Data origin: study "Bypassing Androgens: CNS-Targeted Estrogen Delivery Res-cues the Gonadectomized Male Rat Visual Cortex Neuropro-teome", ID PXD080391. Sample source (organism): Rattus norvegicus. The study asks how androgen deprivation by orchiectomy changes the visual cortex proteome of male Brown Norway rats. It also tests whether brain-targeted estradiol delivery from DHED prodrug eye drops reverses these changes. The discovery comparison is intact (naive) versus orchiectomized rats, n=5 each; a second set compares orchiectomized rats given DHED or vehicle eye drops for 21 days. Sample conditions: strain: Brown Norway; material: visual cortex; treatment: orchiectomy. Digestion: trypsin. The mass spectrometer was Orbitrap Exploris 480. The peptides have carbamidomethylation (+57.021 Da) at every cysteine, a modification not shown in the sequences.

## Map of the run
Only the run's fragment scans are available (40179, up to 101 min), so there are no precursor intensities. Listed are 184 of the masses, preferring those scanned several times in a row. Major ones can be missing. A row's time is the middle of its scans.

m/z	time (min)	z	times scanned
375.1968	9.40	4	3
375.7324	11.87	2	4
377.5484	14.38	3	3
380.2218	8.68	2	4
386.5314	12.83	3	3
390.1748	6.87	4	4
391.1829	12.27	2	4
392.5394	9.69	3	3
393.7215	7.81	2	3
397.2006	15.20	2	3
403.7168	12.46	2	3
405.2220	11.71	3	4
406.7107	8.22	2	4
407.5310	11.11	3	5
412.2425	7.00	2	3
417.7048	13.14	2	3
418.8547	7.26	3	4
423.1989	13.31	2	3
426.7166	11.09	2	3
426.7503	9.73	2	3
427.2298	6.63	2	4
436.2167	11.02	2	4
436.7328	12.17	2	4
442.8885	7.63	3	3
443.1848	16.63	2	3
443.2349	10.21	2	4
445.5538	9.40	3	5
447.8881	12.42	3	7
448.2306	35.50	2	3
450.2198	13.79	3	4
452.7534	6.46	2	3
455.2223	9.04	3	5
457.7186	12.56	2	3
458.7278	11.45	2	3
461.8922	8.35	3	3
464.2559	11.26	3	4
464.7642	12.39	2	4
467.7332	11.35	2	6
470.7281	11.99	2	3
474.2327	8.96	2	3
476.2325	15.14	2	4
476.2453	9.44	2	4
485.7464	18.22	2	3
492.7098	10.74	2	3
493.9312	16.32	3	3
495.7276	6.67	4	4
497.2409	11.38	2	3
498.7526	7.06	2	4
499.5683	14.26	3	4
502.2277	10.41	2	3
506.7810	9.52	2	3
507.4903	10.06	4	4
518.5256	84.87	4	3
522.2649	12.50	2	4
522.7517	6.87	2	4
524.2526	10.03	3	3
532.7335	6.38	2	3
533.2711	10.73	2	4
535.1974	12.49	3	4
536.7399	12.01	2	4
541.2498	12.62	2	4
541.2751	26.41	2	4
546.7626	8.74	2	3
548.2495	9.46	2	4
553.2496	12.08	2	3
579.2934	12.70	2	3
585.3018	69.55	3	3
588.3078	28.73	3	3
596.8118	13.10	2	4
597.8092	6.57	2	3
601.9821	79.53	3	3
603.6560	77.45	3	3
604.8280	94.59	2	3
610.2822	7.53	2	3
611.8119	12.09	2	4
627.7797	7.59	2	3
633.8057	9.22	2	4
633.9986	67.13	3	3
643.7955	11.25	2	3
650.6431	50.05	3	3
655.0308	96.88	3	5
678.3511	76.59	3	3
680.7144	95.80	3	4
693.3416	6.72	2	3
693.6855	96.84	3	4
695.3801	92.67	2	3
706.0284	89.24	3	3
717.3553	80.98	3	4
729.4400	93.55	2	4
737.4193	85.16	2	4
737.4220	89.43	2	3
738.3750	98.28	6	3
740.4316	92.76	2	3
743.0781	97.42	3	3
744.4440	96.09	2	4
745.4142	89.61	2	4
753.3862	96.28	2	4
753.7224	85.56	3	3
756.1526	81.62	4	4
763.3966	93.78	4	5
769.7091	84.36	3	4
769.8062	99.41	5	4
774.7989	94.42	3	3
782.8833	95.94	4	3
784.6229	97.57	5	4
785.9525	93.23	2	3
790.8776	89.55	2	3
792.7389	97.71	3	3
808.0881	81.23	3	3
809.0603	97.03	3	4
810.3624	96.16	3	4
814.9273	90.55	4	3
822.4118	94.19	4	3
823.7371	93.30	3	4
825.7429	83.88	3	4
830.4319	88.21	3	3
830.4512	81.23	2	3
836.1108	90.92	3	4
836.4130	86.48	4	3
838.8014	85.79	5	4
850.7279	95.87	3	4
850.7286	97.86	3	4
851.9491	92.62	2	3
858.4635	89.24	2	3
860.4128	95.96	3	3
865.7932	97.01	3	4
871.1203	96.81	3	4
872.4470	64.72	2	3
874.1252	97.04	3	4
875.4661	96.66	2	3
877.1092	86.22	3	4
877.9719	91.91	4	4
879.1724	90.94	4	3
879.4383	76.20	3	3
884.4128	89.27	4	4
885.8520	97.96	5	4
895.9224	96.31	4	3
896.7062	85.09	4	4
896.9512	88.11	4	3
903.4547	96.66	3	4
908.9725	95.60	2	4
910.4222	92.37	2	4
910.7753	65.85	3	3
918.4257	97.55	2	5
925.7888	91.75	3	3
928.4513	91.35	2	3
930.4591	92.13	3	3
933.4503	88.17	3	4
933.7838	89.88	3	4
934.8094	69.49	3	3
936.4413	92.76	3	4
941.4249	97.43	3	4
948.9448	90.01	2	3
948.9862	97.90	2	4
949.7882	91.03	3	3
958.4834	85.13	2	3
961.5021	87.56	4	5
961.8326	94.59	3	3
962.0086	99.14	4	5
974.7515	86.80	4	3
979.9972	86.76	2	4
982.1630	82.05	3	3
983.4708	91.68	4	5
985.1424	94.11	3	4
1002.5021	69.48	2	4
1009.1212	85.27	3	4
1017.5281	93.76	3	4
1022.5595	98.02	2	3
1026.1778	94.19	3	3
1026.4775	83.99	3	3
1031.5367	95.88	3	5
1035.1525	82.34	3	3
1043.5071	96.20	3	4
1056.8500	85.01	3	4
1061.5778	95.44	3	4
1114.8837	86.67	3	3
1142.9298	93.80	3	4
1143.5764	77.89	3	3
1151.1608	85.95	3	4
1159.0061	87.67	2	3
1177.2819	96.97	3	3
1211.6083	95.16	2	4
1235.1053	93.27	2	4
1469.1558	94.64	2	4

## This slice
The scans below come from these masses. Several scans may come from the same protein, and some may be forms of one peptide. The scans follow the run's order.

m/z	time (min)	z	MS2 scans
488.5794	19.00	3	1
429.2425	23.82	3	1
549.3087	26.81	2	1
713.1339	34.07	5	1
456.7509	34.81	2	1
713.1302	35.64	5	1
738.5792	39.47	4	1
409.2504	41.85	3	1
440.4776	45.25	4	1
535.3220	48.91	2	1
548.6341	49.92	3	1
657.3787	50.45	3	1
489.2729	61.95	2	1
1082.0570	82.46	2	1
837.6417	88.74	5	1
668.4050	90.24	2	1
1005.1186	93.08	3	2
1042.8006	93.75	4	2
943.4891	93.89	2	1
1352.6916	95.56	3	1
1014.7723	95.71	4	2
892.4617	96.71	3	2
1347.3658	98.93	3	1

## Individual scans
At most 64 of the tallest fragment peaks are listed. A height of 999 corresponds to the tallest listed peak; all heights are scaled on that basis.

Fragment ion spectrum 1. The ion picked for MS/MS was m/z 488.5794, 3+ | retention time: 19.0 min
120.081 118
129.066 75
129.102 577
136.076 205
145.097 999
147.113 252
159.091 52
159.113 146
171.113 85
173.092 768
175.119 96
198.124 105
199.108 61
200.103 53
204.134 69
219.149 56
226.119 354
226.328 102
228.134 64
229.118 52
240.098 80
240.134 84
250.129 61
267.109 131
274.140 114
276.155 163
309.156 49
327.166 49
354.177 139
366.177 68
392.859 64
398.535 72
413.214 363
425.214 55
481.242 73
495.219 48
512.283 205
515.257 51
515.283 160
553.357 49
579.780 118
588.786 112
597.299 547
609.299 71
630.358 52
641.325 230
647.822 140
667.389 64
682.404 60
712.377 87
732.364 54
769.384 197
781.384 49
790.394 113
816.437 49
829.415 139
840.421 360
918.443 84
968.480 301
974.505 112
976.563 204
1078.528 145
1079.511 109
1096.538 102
Best match: AAQAHEDIIHSSGK
Conf.: 0.90
Explained peaks: 129.102 [y1-H2O+], 597.299 [y11++], 968.480 [y9-NH3+], 147.113 [y1+], 274.140 [y3-NH3+], 588.786 [y11-NH3++], 398.535 [y11+++], 204.134 [y2+], 732.364 [p++], 515.257 [y5+]

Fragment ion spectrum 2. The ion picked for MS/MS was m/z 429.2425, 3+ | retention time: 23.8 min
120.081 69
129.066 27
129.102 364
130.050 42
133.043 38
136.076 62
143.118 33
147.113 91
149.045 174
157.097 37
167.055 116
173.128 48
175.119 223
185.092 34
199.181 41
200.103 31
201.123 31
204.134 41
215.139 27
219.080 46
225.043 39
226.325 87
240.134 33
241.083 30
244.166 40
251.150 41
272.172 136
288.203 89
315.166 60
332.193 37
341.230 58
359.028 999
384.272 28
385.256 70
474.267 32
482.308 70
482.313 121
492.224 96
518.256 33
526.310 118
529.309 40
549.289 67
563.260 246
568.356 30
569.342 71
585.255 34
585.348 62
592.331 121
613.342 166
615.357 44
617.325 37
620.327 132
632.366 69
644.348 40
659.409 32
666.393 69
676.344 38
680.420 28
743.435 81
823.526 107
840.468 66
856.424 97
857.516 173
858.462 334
Best match: AHRPSAPSPPLR
Conf.: 0.90
Explained peaks: 175.119 [y1+], 620.327 [b6+], 592.331 [a6+], 288.203 [y2+], 569.342 [y5+], 385.256 [y3+], 482.308 [y4+], 666.393 [y6+], 549.289 [b5+]

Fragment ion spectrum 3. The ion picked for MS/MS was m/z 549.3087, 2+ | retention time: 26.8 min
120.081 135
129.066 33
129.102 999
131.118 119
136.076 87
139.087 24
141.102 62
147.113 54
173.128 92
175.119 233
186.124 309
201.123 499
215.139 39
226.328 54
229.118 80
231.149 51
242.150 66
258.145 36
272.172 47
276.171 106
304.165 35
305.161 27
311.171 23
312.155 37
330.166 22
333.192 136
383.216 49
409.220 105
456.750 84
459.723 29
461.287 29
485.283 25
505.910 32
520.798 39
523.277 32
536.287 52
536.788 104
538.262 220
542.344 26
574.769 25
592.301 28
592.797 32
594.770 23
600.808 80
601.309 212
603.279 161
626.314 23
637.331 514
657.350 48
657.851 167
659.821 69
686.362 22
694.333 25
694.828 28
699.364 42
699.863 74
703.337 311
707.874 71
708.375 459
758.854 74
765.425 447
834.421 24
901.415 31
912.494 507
Best match: GKFKVESFR
Conf.: 0.99
Explained peaks: 637.331 [y5+], 912.494 [y7+], 765.425 [y6+], 186.124 [b2+], 175.119 [y1+], 538.262 [y4+], 333.192 [b3+], 120.081 [immonium F], 409.220 [y3+], 456.750 [y7++], 231.149 [b4++], 383.216 [y6++], 520.798 [y8++], 461.287 [b4+], 305.161 [y2-NH3+], 542.344 [b5-H2O+]

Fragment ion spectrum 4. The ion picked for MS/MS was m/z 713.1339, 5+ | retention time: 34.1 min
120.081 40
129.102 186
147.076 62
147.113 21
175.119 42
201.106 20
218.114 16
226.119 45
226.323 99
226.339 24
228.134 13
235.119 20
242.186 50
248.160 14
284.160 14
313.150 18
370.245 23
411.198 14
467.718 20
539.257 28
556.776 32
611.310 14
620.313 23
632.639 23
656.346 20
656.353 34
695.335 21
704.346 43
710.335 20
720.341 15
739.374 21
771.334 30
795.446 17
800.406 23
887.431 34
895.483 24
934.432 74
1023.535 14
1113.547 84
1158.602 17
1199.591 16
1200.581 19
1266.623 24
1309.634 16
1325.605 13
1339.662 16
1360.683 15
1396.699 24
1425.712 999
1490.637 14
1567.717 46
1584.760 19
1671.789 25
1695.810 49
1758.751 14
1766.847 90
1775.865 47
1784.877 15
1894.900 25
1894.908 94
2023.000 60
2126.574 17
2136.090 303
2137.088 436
Best match: MPPRKDAVQQDGFNSLNTAHTTENHGTGNHSAQ as its M+1 isotope
Conf.: 0.90
Explained peaks: 147.076 [y1+], 120.081 [immonium F], 771.334 [y8+], 1671.789 [b15+], 895.483 [b8+], 1266.623 [b11+], 201.106 [a2+], 1584.760 [b14+], 218.114 [y2+], 1784.877 [b16+], 1023.535 [b9+], 1490.637 [y14+], 1758.751 [y17-H2O+]

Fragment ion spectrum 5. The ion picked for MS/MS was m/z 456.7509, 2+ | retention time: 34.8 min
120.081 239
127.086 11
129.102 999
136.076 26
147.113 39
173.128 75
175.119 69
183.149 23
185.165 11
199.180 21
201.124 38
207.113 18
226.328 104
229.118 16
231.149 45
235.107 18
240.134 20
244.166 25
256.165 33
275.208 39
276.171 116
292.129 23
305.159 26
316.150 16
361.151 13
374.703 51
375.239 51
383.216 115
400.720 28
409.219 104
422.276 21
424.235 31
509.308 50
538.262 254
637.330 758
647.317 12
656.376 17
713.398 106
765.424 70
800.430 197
Against scan 3, this peptide measures about 185.12 Da lighter. Shared peaks include that scan's y1+, y3+, y4+, y5+, y6+ and y6++. Moved by the same mass: that scan's b4+ to 276.171 (b2+ here).
Best match: FKVESFR
Conf.: 0.99
Explained peaks: 637.330 [y5+], 538.262 [y4+], 120.081 [immonium F], 276.171 [b2+], 383.216 [y6++], 409.219 [y3+], 765.424 [y6+], 175.119 [y1+], 375.239 [b3+], 374.703 [y6-NH3++], 201.124 [internal VE-CO], 305.159 [y2-NH3+], 207.113 [internal SF-CO], 235.107 [internal SF], 229.118 [internal VE], 316.150 [internal VES]

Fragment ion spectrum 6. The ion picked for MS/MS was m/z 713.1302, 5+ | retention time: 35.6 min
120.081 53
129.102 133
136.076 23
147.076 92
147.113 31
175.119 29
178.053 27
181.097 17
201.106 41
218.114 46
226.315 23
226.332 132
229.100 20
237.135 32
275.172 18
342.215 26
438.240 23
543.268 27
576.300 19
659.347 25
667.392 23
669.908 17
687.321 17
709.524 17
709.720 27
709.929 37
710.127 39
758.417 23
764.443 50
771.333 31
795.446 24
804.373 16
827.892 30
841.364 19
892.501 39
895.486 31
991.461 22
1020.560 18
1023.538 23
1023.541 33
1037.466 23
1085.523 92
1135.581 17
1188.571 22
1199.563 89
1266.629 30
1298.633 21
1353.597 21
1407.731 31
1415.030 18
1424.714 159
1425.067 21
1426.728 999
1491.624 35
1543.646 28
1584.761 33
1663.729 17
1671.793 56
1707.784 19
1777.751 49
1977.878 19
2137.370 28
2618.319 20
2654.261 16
Best match: MPPRKDAVQQDGFNSLNTAHTTEN(deam)HGTGNHSAQ
Conf.: 0.50
Runners-up: MPPRKDAVQQDGFNSLN(deam)TAHTTENHGTGNHSAQ, probability 0.15; MPPRKDAVQQDGFNSLNTAHTTENHGTGNHSAQ as its M+1 isotope, probability 0.10; MPPRKDAVQQDGFNSLNTAHTTENHGTGN(deam)HSAQ, probability 0.05
Explained peaks (best match): 147.076 [y1+], 1671.793 [b15+], 120.081 [immonium F], 1777.751 [y17+], 218.114 [y2+], 201.106 [a2+], 1491.624 [y14+], 1584.761 [b14+], 1023.541 [b9+], 771.333 [y8+], 895.486 [b8+], 1266.629 [b11+], 827.892 [b15-NH3++], 709.720 [p-NH3^5], 667.392 [internal PRKDAV], 229.100 [b2+], 576.300 [b10++], 1977.878 [y19+], 709.524 [p-H2O^5]

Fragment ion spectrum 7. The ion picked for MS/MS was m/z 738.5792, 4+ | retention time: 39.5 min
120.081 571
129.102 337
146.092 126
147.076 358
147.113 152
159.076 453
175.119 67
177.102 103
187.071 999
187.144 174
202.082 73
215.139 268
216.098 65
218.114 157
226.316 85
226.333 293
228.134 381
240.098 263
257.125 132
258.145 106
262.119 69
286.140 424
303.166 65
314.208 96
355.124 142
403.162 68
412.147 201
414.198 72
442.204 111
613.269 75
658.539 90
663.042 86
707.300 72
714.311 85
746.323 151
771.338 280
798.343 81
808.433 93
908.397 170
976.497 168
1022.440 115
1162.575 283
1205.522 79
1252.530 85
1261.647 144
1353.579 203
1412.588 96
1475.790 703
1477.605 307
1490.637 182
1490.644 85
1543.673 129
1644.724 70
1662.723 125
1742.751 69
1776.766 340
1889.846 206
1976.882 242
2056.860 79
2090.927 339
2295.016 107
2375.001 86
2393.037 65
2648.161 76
Best match: DAVQQDGFNSLNTAHTTENHGTGNHSAQ
Conf.: 0.99
Explained peaks: 187.071 [b2+], 120.081 [immonium F], 159.076 [a2+], 286.140 [b3+], 228.134 [internal VQ], 147.076 [y1+], 1776.766 [y17+], 2090.927 [y20+], 771.338 [y8+], 1976.882 [y19+], 1889.846 [y18+], 1353.579 [y13+], 1490.637 [y14+], 908.397 [y9+], 218.114 [y2+], 257.125 [internal QQ], 1543.673 [y15-H2O+], 1662.723 [y16+], 1022.440 [y10+], 442.204 [y4+], 2295.016 [y22+], 258.145 [a3+], 1252.530 [y12+], 714.311 [b7+], 1205.522 [y23++], 2648.161 [y25-H2O+], 613.269 [y6+], 202.082 [internal NS], 414.198 [b4+], 1644.724 [y16-H2O+], 262.119 [internal FN], 216.098 [internal NT]

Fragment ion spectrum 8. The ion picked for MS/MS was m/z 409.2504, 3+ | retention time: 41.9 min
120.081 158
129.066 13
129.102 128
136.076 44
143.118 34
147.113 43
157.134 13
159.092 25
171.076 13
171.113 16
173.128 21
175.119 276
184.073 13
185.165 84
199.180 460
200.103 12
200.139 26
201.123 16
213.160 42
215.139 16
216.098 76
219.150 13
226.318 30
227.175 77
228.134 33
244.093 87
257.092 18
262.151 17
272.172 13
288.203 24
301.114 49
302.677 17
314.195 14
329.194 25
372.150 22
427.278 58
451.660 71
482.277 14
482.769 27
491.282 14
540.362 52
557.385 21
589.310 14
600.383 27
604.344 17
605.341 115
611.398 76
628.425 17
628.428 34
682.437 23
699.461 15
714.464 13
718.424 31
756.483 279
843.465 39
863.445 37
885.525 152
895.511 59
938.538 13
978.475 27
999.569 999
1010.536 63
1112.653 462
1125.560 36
Best match: IINEGAAILRR
Conf.: 0.99
Explained peaks: 999.569 [y9+], 1112.653 [y10+], 199.180 [a2+], 756.483 [y7+], 175.119 [y1+], 885.525 [y8+], 244.093 [internal NE], 227.175 [b2+], 216.098 [internal NE-CO], 611.398 [y5-NH3+], 427.278 [y3-NH3+], 540.362 [y4-NH3+], 301.114 [internal NEG], 228.134 [internal IN], 200.139 [internal IN-CO], 682.437 [y6-NH3+], 372.150 [internal NEGA], 557.385 [y4+], 628.425 [y5+], 699.461 [y6+], 491.282 [y9-H2O++], 314.195 [y2-NH3+], 129.066 [internal GA], 200.103 [internal GAA]

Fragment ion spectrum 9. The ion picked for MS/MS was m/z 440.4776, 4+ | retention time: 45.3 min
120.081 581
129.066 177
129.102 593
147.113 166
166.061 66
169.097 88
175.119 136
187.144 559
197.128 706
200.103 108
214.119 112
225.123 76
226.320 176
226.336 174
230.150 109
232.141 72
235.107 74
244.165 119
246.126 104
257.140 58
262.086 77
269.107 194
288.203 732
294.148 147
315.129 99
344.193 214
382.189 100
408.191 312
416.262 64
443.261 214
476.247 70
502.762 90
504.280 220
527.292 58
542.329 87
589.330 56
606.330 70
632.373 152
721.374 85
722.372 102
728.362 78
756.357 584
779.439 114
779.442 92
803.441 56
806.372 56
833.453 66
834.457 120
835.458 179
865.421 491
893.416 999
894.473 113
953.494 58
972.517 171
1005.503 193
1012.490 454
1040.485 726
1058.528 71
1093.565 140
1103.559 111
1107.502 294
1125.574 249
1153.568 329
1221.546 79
Best match: FREWHHFLVVNM(ox)K
Conf.: 0.99
Explained peaks: 893.416 [b6+], 1040.485 [b7+], 129.102 [y1-H2O+], 756.357 [b5+], 120.081 [immonium F], 865.421 [a6+], 1012.490 [a7+], 1153.568 [b8+], 408.191 [y3+], 1125.574 [a8+], 443.261 [y4-CH4SO+], 344.193 [y3-CH4SO+], 147.113 [y1+], 294.148 [y2+], 230.150 [y2-CH4SO+], 542.329 [y5-CH4SO+], 728.362 [y11++], 606.330 [y5+]

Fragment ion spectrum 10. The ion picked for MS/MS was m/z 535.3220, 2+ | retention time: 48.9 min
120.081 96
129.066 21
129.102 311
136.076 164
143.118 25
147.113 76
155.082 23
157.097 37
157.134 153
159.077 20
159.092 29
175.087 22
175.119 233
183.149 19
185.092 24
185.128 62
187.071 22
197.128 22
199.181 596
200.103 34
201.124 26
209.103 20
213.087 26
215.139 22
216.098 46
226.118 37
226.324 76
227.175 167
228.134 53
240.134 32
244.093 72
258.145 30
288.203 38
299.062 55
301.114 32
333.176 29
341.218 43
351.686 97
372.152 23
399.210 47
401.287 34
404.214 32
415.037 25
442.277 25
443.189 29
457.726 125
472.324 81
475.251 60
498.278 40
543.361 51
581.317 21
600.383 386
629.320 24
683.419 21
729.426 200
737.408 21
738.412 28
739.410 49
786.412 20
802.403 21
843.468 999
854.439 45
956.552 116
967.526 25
Against scan 8, the neutral mass is about 156.10 Da lighter. Recurring here: that scan's b2+ and y1+. Shifted by that mass: that scan's y4+ to 401.287 (y3+ here), y5+ to 472.324 (y4+ here), y6+ to 543.361 (y5+ here), y7+ to 600.383 (y6+ here), y8+ to 729.426 (y7+ here).
Best match: IINEGAAILR
Conf.: 0.99
Explained peaks: 843.468 [y8+], 199.181 [a2+], 600.383 [y6+], 175.119 [y1+], 729.426 [y7+], 227.175 [b2+], 157.134 [internal AI-CO], 956.552 [y9+], 472.324 [y4+], 244.093 [internal NE], 185.128 [internal AI], 228.134 [internal IN], 543.361 [y5+], 216.098 [internal NE-CO], 341.218 [b3+], 288.203 [y2+], 401.287 [y3+], 200.103 [internal GAA], 301.114 [internal NEG], 372.152 [internal NEGA], 187.071 [internal EG], 129.066 [internal GA], 159.077 [internal EG-CO]

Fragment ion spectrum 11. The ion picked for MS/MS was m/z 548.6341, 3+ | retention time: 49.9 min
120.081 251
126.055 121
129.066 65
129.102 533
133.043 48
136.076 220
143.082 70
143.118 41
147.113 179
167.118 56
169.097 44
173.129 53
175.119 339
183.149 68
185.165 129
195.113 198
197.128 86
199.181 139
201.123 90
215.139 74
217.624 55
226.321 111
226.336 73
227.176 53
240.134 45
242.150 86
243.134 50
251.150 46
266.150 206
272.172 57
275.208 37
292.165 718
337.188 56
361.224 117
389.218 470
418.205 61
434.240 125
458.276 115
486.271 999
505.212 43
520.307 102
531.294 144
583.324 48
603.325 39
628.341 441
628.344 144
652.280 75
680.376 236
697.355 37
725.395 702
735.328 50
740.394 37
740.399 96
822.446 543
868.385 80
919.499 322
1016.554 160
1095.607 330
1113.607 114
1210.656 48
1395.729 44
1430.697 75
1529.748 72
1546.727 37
Best match: AAPPPPPPPPPPLGADR
Conf.: 0.99
Explained peaks: 486.271 [internal PPPPP], 292.165 [internal PPP], 725.395 [b8+], 822.446 [b9+], 389.218 [internal PPPP], 628.341 [y6+], 175.119 [y1+], 1095.607 [b12-H2O+], 919.499 [b10+], 266.150 [y5++], 1016.554 [b11+], 628.344 [b7+], 531.294 [b6+], 434.240 [b5+], 1113.607 [b12+], 242.150 [internal LGA], 143.082 [b2+], 418.205 [y4+], 337.188 [b4+], 1210.656 [y12+], 583.324 [internal PPPPPP], 240.134 [b3+]

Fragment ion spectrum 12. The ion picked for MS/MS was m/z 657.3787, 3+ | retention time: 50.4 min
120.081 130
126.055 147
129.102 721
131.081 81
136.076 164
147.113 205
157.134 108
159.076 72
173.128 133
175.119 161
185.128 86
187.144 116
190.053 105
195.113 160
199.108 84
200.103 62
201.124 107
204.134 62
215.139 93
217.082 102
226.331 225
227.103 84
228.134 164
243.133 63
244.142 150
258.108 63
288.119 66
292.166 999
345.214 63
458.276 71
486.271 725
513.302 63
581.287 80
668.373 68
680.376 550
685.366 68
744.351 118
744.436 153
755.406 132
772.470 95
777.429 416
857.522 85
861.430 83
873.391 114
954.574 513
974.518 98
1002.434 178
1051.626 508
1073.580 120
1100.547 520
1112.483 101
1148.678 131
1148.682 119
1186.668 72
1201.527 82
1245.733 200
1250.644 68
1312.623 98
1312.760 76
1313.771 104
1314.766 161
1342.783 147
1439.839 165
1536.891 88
Against scan 11, this peptide measures about 326.23 Da heavier. Moved by the same mass: that scan's y4+ to 744.436 (y7+ here), y6+ to 954.574 (y9+ here), y12+ to 1536.891 (y15+ here).
Best match: AAPPPPPPPPPPLGADRVVK
Conf.: 0.99
Explained peaks: 292.166 [internal PPP], 486.271 [internal PPPPP], 129.102 [y1-H2O+], 954.574 [y9+], 1051.626 [y10+], 147.113 [y1+], 1245.733 [y12+], 1439.839 [y14+], 744.436 [y7+], 1342.783 [y13+], 173.128 [y3++], 1148.678 [y11+], 1536.891 [y15+], 857.522 [y8+]

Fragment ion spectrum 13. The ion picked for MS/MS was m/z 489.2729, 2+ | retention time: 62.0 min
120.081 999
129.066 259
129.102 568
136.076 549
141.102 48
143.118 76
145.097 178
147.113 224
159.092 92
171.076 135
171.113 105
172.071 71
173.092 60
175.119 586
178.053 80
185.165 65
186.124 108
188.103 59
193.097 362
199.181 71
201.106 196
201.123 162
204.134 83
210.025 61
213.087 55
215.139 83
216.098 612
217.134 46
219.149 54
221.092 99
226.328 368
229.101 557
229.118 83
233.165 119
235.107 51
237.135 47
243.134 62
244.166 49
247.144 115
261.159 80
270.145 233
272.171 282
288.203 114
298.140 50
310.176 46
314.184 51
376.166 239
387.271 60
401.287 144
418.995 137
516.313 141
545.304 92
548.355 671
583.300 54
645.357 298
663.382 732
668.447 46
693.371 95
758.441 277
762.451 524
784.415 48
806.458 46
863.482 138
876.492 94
Best match: TNVDFLLR
Conf.: 0.99
Explained peaks: 120.081 [immonium F], 663.382 [y5+], 548.355 [y4+], 216.098 [b2+], 175.119 [y1+], 762.451 [y6+], 401.287 [y3+], 288.203 [y2+], 876.492 [y7+], 188.103 [a2+], 298.140 [b3-NH3+]

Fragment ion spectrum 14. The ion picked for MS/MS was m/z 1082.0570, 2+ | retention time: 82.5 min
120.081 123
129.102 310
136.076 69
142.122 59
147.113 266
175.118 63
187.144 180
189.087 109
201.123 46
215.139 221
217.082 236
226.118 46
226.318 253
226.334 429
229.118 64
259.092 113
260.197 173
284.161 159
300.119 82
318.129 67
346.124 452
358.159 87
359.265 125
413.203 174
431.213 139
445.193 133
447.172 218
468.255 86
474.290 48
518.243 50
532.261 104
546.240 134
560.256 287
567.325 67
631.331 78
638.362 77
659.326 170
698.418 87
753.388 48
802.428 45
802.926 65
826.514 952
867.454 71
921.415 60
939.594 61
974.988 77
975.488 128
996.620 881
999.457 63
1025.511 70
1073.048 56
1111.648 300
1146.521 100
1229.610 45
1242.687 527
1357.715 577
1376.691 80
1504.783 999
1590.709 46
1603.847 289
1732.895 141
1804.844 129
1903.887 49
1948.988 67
Best match: LTSEEVFDMDGIPRVDVLK
Conf.: 0.99
Explained peaks: 1504.783 [y13+], 826.514 [y7+], 996.620 [y9+], 1357.715 [y12+], 1242.687 [y11+], 346.124 [internal SEE], 129.102 [y1-H2O+], 1111.648 [y10+], 1603.847 [y14+], 560.256 [b5+], 147.113 [y1+], 217.082 [internal SE], 215.139 [b2+], 447.172 [internal TSEE], 187.144 [a2+], 413.203 [b4-H2O+], 260.197 [y2+], 659.326 [b6+], 284.161 [b3-H2O+], 1732.895 [y15+], 431.213 [b4+], 445.193 [internal SEEV], 1804.844 [b16+], 975.488 [y17++ isotope], 359.265 [y3+], 120.081 [immonium F], 259.092 [internal EE], 189.087 [internal TS], 532.261 [a5+], 358.159 [internal EEV], 468.255 [internal PRVD], 300.119 [internal TSE-H2O], 631.331 [a6+], 974.988 [y17++], 1025.511 [y18++], 318.129 [internal TSE], 567.325 [internal PRVDV], 802.926 [y14++ isotope], 229.118 [internal EV], 939.594 [y8+], 921.415 [b8+], 1073.048 [p-H2O++], 474.290 [y4+], 201.123 [internal EV-CO], 802.428 [y14++]

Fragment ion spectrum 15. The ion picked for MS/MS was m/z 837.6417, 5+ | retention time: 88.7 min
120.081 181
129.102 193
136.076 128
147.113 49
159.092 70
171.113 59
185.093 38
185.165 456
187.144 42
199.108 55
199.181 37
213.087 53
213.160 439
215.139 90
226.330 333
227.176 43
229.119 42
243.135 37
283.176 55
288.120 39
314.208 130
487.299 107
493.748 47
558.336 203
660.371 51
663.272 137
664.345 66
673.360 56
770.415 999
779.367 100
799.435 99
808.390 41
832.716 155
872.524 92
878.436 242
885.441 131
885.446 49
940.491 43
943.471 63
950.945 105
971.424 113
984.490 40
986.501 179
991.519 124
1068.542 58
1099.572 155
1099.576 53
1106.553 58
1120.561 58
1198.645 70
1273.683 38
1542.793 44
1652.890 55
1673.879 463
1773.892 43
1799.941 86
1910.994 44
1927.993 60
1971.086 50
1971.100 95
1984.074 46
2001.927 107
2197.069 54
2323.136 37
Best match: VLTPTQVM(ox)NRPSSISWDGLDPGKLYTLVLTDPDAPSRK
Conf.: 0.90
Explained peaks: 770.415 [y7+], 185.165 [a2+], 213.160 [b2+], 558.336 [y5+], 129.102 [y1-H2O+], 885.441 [y8+], 314.208 [b3+], 136.076 [immonium Y], 487.299 [y4+], 215.139 [internal LT], 159.092 [immonium W], 1198.645 [y11+], 171.113 [internal GL], 673.360 [y6+], 199.108 [internal TP], 283.176 [internal PGK], 2197.069 [b20-NH3+], 213.087 [internal DP], 1099.576 [y10+], 660.371 [internal PGKLYT], 1971.086 [y18+], 147.113 [y1+], 493.748 [y9++], 187.144 [internal LT-CO], 229.119 [internal LD], 984.490 [b18-H2O++], 185.093 [internal PS]

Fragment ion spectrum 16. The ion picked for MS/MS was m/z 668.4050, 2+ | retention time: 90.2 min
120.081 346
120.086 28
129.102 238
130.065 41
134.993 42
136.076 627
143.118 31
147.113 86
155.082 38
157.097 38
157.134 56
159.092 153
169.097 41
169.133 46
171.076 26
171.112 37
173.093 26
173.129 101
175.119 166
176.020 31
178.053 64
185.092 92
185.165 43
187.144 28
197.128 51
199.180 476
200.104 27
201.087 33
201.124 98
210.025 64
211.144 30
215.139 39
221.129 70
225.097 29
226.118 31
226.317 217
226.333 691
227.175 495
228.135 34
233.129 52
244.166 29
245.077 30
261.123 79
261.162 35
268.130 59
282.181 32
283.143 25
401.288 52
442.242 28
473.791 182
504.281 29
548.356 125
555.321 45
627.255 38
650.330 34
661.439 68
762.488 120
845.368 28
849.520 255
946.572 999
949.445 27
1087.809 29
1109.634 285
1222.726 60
Best match: ILYPSTLFLLR
Conf.: 0.99
Explained peaks: 946.572 [y8+], 136.076 [immonium Y], 227.175 [b2+], 199.180 [a2+], 120.081 [immonium F], 1109.634 [y9+], 849.520 [y7+], 473.791 [y8++], 175.119 [y1+], 548.356 [y4+], 762.488 [y6+], 185.092 [internal PS], 261.123 [internal YP], 661.439 [y5+], 1222.726 [y10+], 401.288 [y3+], 233.129 [internal YP-CO], 197.128 [internal TL-H2O], 555.321 [y9++], 215.139 [internal TL], 157.097 [internal PS-CO], 261.162 [internal LF], 187.144 [internal TL-CO]

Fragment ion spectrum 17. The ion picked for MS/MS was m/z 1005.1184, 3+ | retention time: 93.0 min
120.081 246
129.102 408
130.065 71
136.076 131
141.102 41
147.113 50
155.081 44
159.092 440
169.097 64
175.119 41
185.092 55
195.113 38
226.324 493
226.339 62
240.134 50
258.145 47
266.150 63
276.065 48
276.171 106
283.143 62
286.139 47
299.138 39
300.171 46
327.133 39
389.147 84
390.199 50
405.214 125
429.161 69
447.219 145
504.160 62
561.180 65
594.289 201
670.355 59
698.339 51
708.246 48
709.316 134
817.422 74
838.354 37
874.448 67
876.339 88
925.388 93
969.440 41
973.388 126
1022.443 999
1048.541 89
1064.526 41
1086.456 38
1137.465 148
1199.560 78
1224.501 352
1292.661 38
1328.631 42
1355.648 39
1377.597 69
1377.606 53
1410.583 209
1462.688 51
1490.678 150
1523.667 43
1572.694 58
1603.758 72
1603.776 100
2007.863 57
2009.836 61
Best match: FKEPPAFGPMCDLLWSDPSEDFGNEK
Conf.: 0.99
Explained peaks: 1022.443 [y9+], 159.092 [immonium W], 129.102 [y1-H2O+], 1224.501 [y11+], 120.081 [immonium F], 1410.583 [y12+], 594.289 [y5+], 1490.678 [b13+], 1137.465 [y10+], 447.219 [y4+], 709.316 [y6+], 405.214 [b3+], 276.171 [b2+], 925.388 [y8+], 389.147 [internal CDL], 817.422 [b7+], 1603.758 [b14+], 429.161 [internal DPSE], 1377.597 [b12+], 874.448 [b8+], 169.097 [internal PA], 266.150 [internal PPA], 504.160 [internal PMCD], 670.355 [b6+], 185.092 [internal PS], 1462.688 [a13+], 147.113 [y1+], 390.199 [y3+], 276.065 [internal CD], 258.145 [y2-H2O+], 300.171 [internal LW], 155.081 [internal GP], 1523.667 [y13+], 141.102 [internal PA-CO], 195.113 [internal PP], 838.354 [y7+]

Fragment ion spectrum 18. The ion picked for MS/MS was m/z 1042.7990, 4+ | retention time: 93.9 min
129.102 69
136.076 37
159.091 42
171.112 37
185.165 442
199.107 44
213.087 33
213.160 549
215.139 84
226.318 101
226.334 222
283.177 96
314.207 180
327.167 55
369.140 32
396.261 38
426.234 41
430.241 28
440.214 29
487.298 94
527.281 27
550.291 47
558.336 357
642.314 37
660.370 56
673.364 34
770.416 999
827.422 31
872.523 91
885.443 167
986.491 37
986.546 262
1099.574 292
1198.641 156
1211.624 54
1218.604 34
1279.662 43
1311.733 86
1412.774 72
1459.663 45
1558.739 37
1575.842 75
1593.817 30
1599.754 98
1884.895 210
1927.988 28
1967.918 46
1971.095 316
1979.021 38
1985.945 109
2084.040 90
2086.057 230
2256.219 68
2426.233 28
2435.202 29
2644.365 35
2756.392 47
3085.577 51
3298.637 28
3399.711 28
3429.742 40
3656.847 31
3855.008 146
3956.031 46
Relative to scan 15, this peptide measures about 16.01 Da lighter. Shared peaks include scan 15's y4+, y5+, y6+, y7+, y8+, y10+, y11+ and y18+.
Best match: VLTPTQVMNRPSSISWDGLDPGKLYTLVLTDPDAPSRK
Conf.: 0.99
Explained peaks: 770.416 [y7+], 213.160 [b2+], 185.165 [a2+], 558.336 [y5+], 1971.095 [y18+], 1099.574 [y10+], 314.207 [b3+], 885.443 [y8+], 1198.641 [y11+], 283.177 [internal PGK], 487.298 [y4+], 1311.733 [y12+], 215.139 [internal LT], 1575.842 [y14+], 1412.774 [y13+], 129.102 [y1-H2O+], 2256.219 [y21+], 660.370 [internal PGKLYT], 327.167 [internal PTQ], 2756.392 [b25+], 550.291 [y10++], 3956.031 [y36+], 199.107 [internal TP], 159.091 [immonium W], 426.234 [internal PTQV], 3429.742 [y31+], 396.261 [internal PGKL], 986.491 [y9+], 136.076 [immonium Y], 171.112 [internal GL], 2644.365 [y24+], 673.364 [y6+], 213.087 [internal DP], 3656.847 [y33+], 827.422 [b23+++], 1927.988 [y35++]

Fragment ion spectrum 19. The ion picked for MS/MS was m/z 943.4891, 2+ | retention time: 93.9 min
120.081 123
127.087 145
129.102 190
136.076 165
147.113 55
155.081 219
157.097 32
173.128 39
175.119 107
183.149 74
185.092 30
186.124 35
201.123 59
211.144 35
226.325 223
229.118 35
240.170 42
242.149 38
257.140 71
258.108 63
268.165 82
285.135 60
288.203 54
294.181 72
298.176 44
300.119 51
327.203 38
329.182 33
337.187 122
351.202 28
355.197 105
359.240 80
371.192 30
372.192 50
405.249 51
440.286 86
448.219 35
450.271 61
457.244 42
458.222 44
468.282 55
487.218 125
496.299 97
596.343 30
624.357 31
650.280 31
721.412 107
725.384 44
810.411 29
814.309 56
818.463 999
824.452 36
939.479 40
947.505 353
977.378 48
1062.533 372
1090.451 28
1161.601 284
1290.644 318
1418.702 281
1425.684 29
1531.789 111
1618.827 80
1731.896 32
Best match: GPLSLQEVDEPPQHALR
Conf.: 0.99
Explained peaks: 818.463 [y7+], 1062.533 [y9+], 947.505 [y8+], 1290.644 [y11+], 1161.601 [y10+], 1418.702 [y12+], 155.081 [b2+], 127.087 [a2+], 337.187 [b4-H2O+], 1531.789 [y13+], 175.119 [y1+], 721.412 [y6+], 355.197 [b4+], 496.299 [y4+], 440.286 [a5+], 268.165 [b3+], 359.240 [y3+], 1618.827 [y14+], 183.149 [internal PL-CO], 258.108 [internal QE], 450.271 [b5-H2O+], 201.123 [internal LS], 468.282 [b5+], 288.203 [y2+], 458.222 [internal SLQE], 725.384 [b7+], 298.176 [internal PLS], 240.170 [a3+], 939.479 [b9+], 173.128 [internal LS-CO], 327.203 [a4+], 242.149 [internal LQ], 824.452 [b8+], 229.118 [internal EV], 211.144 [internal PL], 329.182 [internal SLQ], 1731.896 [y15+], 624.357 [y5+], 371.192 [internal LQE], 596.343 [b6+]

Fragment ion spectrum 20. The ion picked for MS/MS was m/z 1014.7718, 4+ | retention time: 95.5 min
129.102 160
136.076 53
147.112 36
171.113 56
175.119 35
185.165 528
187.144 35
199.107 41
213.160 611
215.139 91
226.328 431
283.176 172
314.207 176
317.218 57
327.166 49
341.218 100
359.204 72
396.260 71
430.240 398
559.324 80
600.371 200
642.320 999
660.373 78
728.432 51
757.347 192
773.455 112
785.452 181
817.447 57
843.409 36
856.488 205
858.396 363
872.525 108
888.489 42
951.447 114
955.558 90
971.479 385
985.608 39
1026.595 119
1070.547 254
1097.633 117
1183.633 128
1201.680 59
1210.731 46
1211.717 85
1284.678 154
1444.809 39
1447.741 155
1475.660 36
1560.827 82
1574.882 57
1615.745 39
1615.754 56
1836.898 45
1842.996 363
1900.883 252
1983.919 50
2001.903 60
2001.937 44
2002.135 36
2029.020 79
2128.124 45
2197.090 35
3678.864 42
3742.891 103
Against scan 15, the neutral mass is about 128.11 Da lighter. The peaks in common include that scan's b2+ and b3+. Moved by the same mass: scan 15's y10+ to 971.479 (y9+ here), y11+ to 1070.547 (y10+ here), y18+ to 1842.996 (y17+ here).
Best match: VLTPTQVM(ox)NRPSSISWDGLDPGKLYTLVLTDPDAPSR
Conf.: 0.90
Explained peaks: 642.320 [y6+], 213.160 [b2+], 185.165 [a2+], 430.240 [y4+], 971.479 [y9+], 858.396 [y8+], 1842.996 [y17+], 1070.547 [y10+], 757.347 [y7+], 314.207 [b3+], 283.176 [internal PGK], 1447.741 [y13+], 1284.678 [y12+], 1183.633 [y11+], 3742.891 [y34+], 215.139 [internal LT], 1560.827 [y14+], 559.324 [internal PGKLY], 660.373 [internal PGKLYT], 359.204 [y3+], 396.260 [internal PGKL], 171.113 [internal GL], 136.076 [immonium Y], 327.166 [internal PTQ], 2128.124 [y20+], 3678.864 [y34-CH4SO+], 199.107 [internal TP], 175.119 [y1+], 187.144 [internal LT-CO]
Probably mixed in: LVQIEYALAAVAGGAPSVGIK, 2+, precursor 1014.08. Ions: 147.112 [y1+], 317.218 [y3+], 341.218 [b3+], 600.371 [y6+], 728.432 [y8+], 785.452 [y9+], 817.447 [b7+], 856.488 [y10+], 955.558 [y11+], 1026.595 [y12+], 1097.633 [y13+], 1444.809 [y16+]

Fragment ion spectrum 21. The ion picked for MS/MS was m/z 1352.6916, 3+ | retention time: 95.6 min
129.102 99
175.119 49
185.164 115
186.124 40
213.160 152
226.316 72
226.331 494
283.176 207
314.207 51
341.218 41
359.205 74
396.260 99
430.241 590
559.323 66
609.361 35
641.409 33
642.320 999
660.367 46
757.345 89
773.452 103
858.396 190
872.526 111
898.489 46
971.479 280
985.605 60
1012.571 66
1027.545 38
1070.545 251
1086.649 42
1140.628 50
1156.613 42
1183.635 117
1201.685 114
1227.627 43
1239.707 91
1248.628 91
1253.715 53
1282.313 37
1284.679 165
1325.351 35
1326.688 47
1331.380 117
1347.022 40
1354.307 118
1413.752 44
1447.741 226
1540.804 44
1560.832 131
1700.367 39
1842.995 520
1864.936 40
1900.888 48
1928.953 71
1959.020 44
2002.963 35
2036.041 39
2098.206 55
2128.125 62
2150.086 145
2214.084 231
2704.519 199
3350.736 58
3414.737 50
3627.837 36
The same neutral mass as scan 20, in a different charge state and at about the same time. The peaks in common include scan 20's y9+, y10+, y11+, y12+, y13+, y14+, y17+ and y20+.
Best match: VLTPTQVM(ox)NRPSSISWDGLDPGKLYTLVLTDPDAPSR
Conf.: 0.99
Explained peaks: 642.320 [y6+], 430.241 [y4+], 1842.995 [y17+], 971.479 [y9+], 1070.545 [y10+], 2214.084 [b20+], 1447.741 [y13+], 283.176 [internal PGK], 858.396 [y8+], 1284.679 [y12+], 213.160 [b2+], 2150.086 [b20-CH4SO+], 1560.832 [y14+], 1183.635 [y11+], 185.164 [a2+], 396.260 [internal PGKL], 1248.628 [b23++], 757.345 [y7+], 359.205 [y3+], 1928.953 [b17+], 559.323 [internal PGKLY], 2128.125 [y20+], 314.207 [b3+], 3414.737 [b31+], 175.119 [y1+], 660.367 [internal PGKLYT], 1540.804 [b14+], 1156.613 [b10+], 186.124 [internal GK], 1347.022 [p-NH3+++], 1027.545 [y19-NH3++], 3627.837 [y33-H2O+]

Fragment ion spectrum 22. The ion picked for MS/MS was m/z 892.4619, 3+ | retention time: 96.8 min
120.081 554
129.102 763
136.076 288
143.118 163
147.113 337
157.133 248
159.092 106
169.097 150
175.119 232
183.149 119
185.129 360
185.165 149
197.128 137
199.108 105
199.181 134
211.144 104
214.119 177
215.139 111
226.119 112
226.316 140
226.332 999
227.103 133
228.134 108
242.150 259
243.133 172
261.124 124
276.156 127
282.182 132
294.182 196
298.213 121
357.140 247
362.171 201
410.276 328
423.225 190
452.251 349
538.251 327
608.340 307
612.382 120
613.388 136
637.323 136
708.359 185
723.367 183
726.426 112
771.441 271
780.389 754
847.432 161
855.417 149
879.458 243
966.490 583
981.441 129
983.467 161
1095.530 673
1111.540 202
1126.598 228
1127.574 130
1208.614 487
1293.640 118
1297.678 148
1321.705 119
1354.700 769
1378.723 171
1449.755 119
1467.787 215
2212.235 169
Best match: KPALPYTPGSDVAGIIESVGDGVSAFK
Conf.: 0.90
Explained peaks: 1354.700 [b14+], 129.102 [y1-H2O+], 780.389 [y8+], 1095.530 [y11+], 966.490 [y10+], 120.081 [immonium F], 1208.614 [y12+], 185.129 [internal AL], 452.251 [y4+], 147.113 [y1+], 410.276 [b4+], 608.340 [y6+], 136.076 [immonium Y], 771.441 [b7+], 242.150 [internal AGI], 157.133 [internal AL-CO], 357.140 [internal PGSD], 879.458 [y9+], 1467.787 [b15+], 362.171 [internal PYT], 294.182 [y2+], 723.367 [y7+], 243.133 [internal IE], 1378.723 [y14+], 169.097 [internal PA], 1297.678 [b13+], 197.128 [b4-NH3++], 282.182 [internal PAL], 1127.574 [b11+], 261.124 [internal PY], 1321.705 [y13+], 1449.755 [y15+], 183.149 [internal LP-CO], 215.139 [internal IE-CO], 228.134 [internal VAG], 199.108 [internal TP], 211.144 [internal LP]

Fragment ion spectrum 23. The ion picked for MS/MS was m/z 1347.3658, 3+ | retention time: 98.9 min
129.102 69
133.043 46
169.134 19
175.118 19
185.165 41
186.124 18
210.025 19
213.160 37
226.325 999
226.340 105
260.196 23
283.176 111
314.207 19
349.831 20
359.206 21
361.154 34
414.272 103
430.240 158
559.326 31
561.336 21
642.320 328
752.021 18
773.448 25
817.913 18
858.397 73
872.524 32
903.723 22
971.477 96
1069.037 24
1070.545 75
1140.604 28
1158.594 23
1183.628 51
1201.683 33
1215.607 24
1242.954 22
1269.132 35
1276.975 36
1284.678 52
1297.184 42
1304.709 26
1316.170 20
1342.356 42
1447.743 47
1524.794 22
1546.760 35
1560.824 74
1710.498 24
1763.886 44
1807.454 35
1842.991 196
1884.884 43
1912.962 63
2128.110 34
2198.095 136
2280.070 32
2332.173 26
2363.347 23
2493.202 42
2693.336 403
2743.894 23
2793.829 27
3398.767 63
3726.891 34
Compared with scan 21, the neutral mass is about 15.98 Da lighter. Recurring here: that scan's y9+, y10+, y11+, y12+, y13+, y14+, y17+ and y20+. Moved by the same mass: scan 21's b17+ to 1912.962, b20+ to 2198.095, b31+ to 3398.767.
Best match: VLTPTQVMNRPSSISWDGLDPGKLYTLVLTDPDAPSR
Conf.: 0.90
Explained peaks: 642.320 [y6+], 1842.991 [y17+], 430.240 [y4+], 2198.095 [b20+], 283.176 [internal PGK], 971.477 [y9+], 1070.545 [y10+], 1560.824 [y14+], 858.397 [y8+], 3398.767 [b31+], 1912.962 [b17+], 1284.678 [y12+], 1183.628 [y11+], 1447.743 [y13+], 1297.184 [b24++], 185.165 [a2+], 213.160 [b2+], 3726.891 [y34+], 2128.110 [y20+], 559.326 [internal PGKLY], 1140.604 [b10+], 359.206 [y3+], 175.118 [y1+], 314.207 [b3+]

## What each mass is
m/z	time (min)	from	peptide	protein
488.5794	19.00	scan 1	AAQAHEDIIHSSGK	Cryz
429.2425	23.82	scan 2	AHRPSAPSPPLR	Lysmd2
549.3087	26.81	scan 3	GKFKVESFR	Pebp1
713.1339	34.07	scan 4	MPPRKDAVQQDGFNSLNTAHTTENHGTGNHSAQ as its M+1 isotope	Ppp3cb
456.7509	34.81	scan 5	FKVESFR	Pebp1
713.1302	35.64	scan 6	MPPRKDAVQQDGFNSLNTAHTTEN(deam)HGTGNHSAQ (only a guess)	Ppp3cb, if the peptide is right
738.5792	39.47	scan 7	DAVQQDGFNSLNTAHTTENHGTGNHSAQ	Ppp3cb
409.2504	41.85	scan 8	IINEGAAILRR	Ppp3cb
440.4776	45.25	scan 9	FREWHHFLVVNM(ox)K	Pebp1
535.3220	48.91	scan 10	IINEGAAILR	Ppp3cb
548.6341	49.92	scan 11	AAPPPPPPPPPPLGADR	Ppp3cb
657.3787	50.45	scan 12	AAPPPPPPPPPPLGADRVVK	Ppp3cb
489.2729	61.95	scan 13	TNVDFLLR	Mccc1
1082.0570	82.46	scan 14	LTSEEVFDMDGIPRVDVLK	Ppp3cb
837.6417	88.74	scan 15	VLTPTQVM(ox)NRPSSISWDGLDPGKLYTLVLTDPDAPSRK	Pebp1
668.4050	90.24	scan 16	ILYPSTLFLLR	Ppp3cb
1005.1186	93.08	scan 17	FKEPPAFGPMCDLLWSDPSEDFGNEK	Ppp3cb
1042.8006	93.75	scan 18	VLTPTQVMNRPSSISWDGLDPGKLYTLVLTDPDAPSRK	Pebp1
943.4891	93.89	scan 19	GPLSLQEVDEPPQHALR	Pebp1
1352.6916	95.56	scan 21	VLTPTQVM(ox)NRPSSISWDGLDPGKLYTLVLTDPDAPSR	Pebp1
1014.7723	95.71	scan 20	VLTPTQVM(ox)NRPSSISWDGLDPGKLYTLVLTDPDAPSR	Pebp1
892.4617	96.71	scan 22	KPALPYTPGSDVAGIIESVGDGVSAFK	Cryz
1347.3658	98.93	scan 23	VLTPTQVMNRPSSISWDGLDPGKLYTLVLTDPDAPSR	Pebp1

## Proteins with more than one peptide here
- Scans 1 and 22: 2 peptides of Quinone oxidoreductase (Cryz, Q6AYT0). These scans cover residues 62-88 and 308-321 of its 329 residues.
- Scans 3, 5, 9, 15, 18, 19, 20, 21 and 23: 6 peptides of Phosphatidylethanolamine-binding protein 1 (Pebp1, P31044). These scans cover residues 10-26, 40-77, 81-93 and 147-155 of its 187 residues.
- Scans 4, 7, 8, 10, 11, 12, 14, 16 and 17: 9 peptides of Serine/threonine-protein phosphatase 2B catalytic subunit beta isoform (Ppp3cb, P20651). These scans cover residues 9-28, 38-56, 73-83, 147-157, 227-252 and 493-525 of its 525 residues. Scan 6 may belong here too.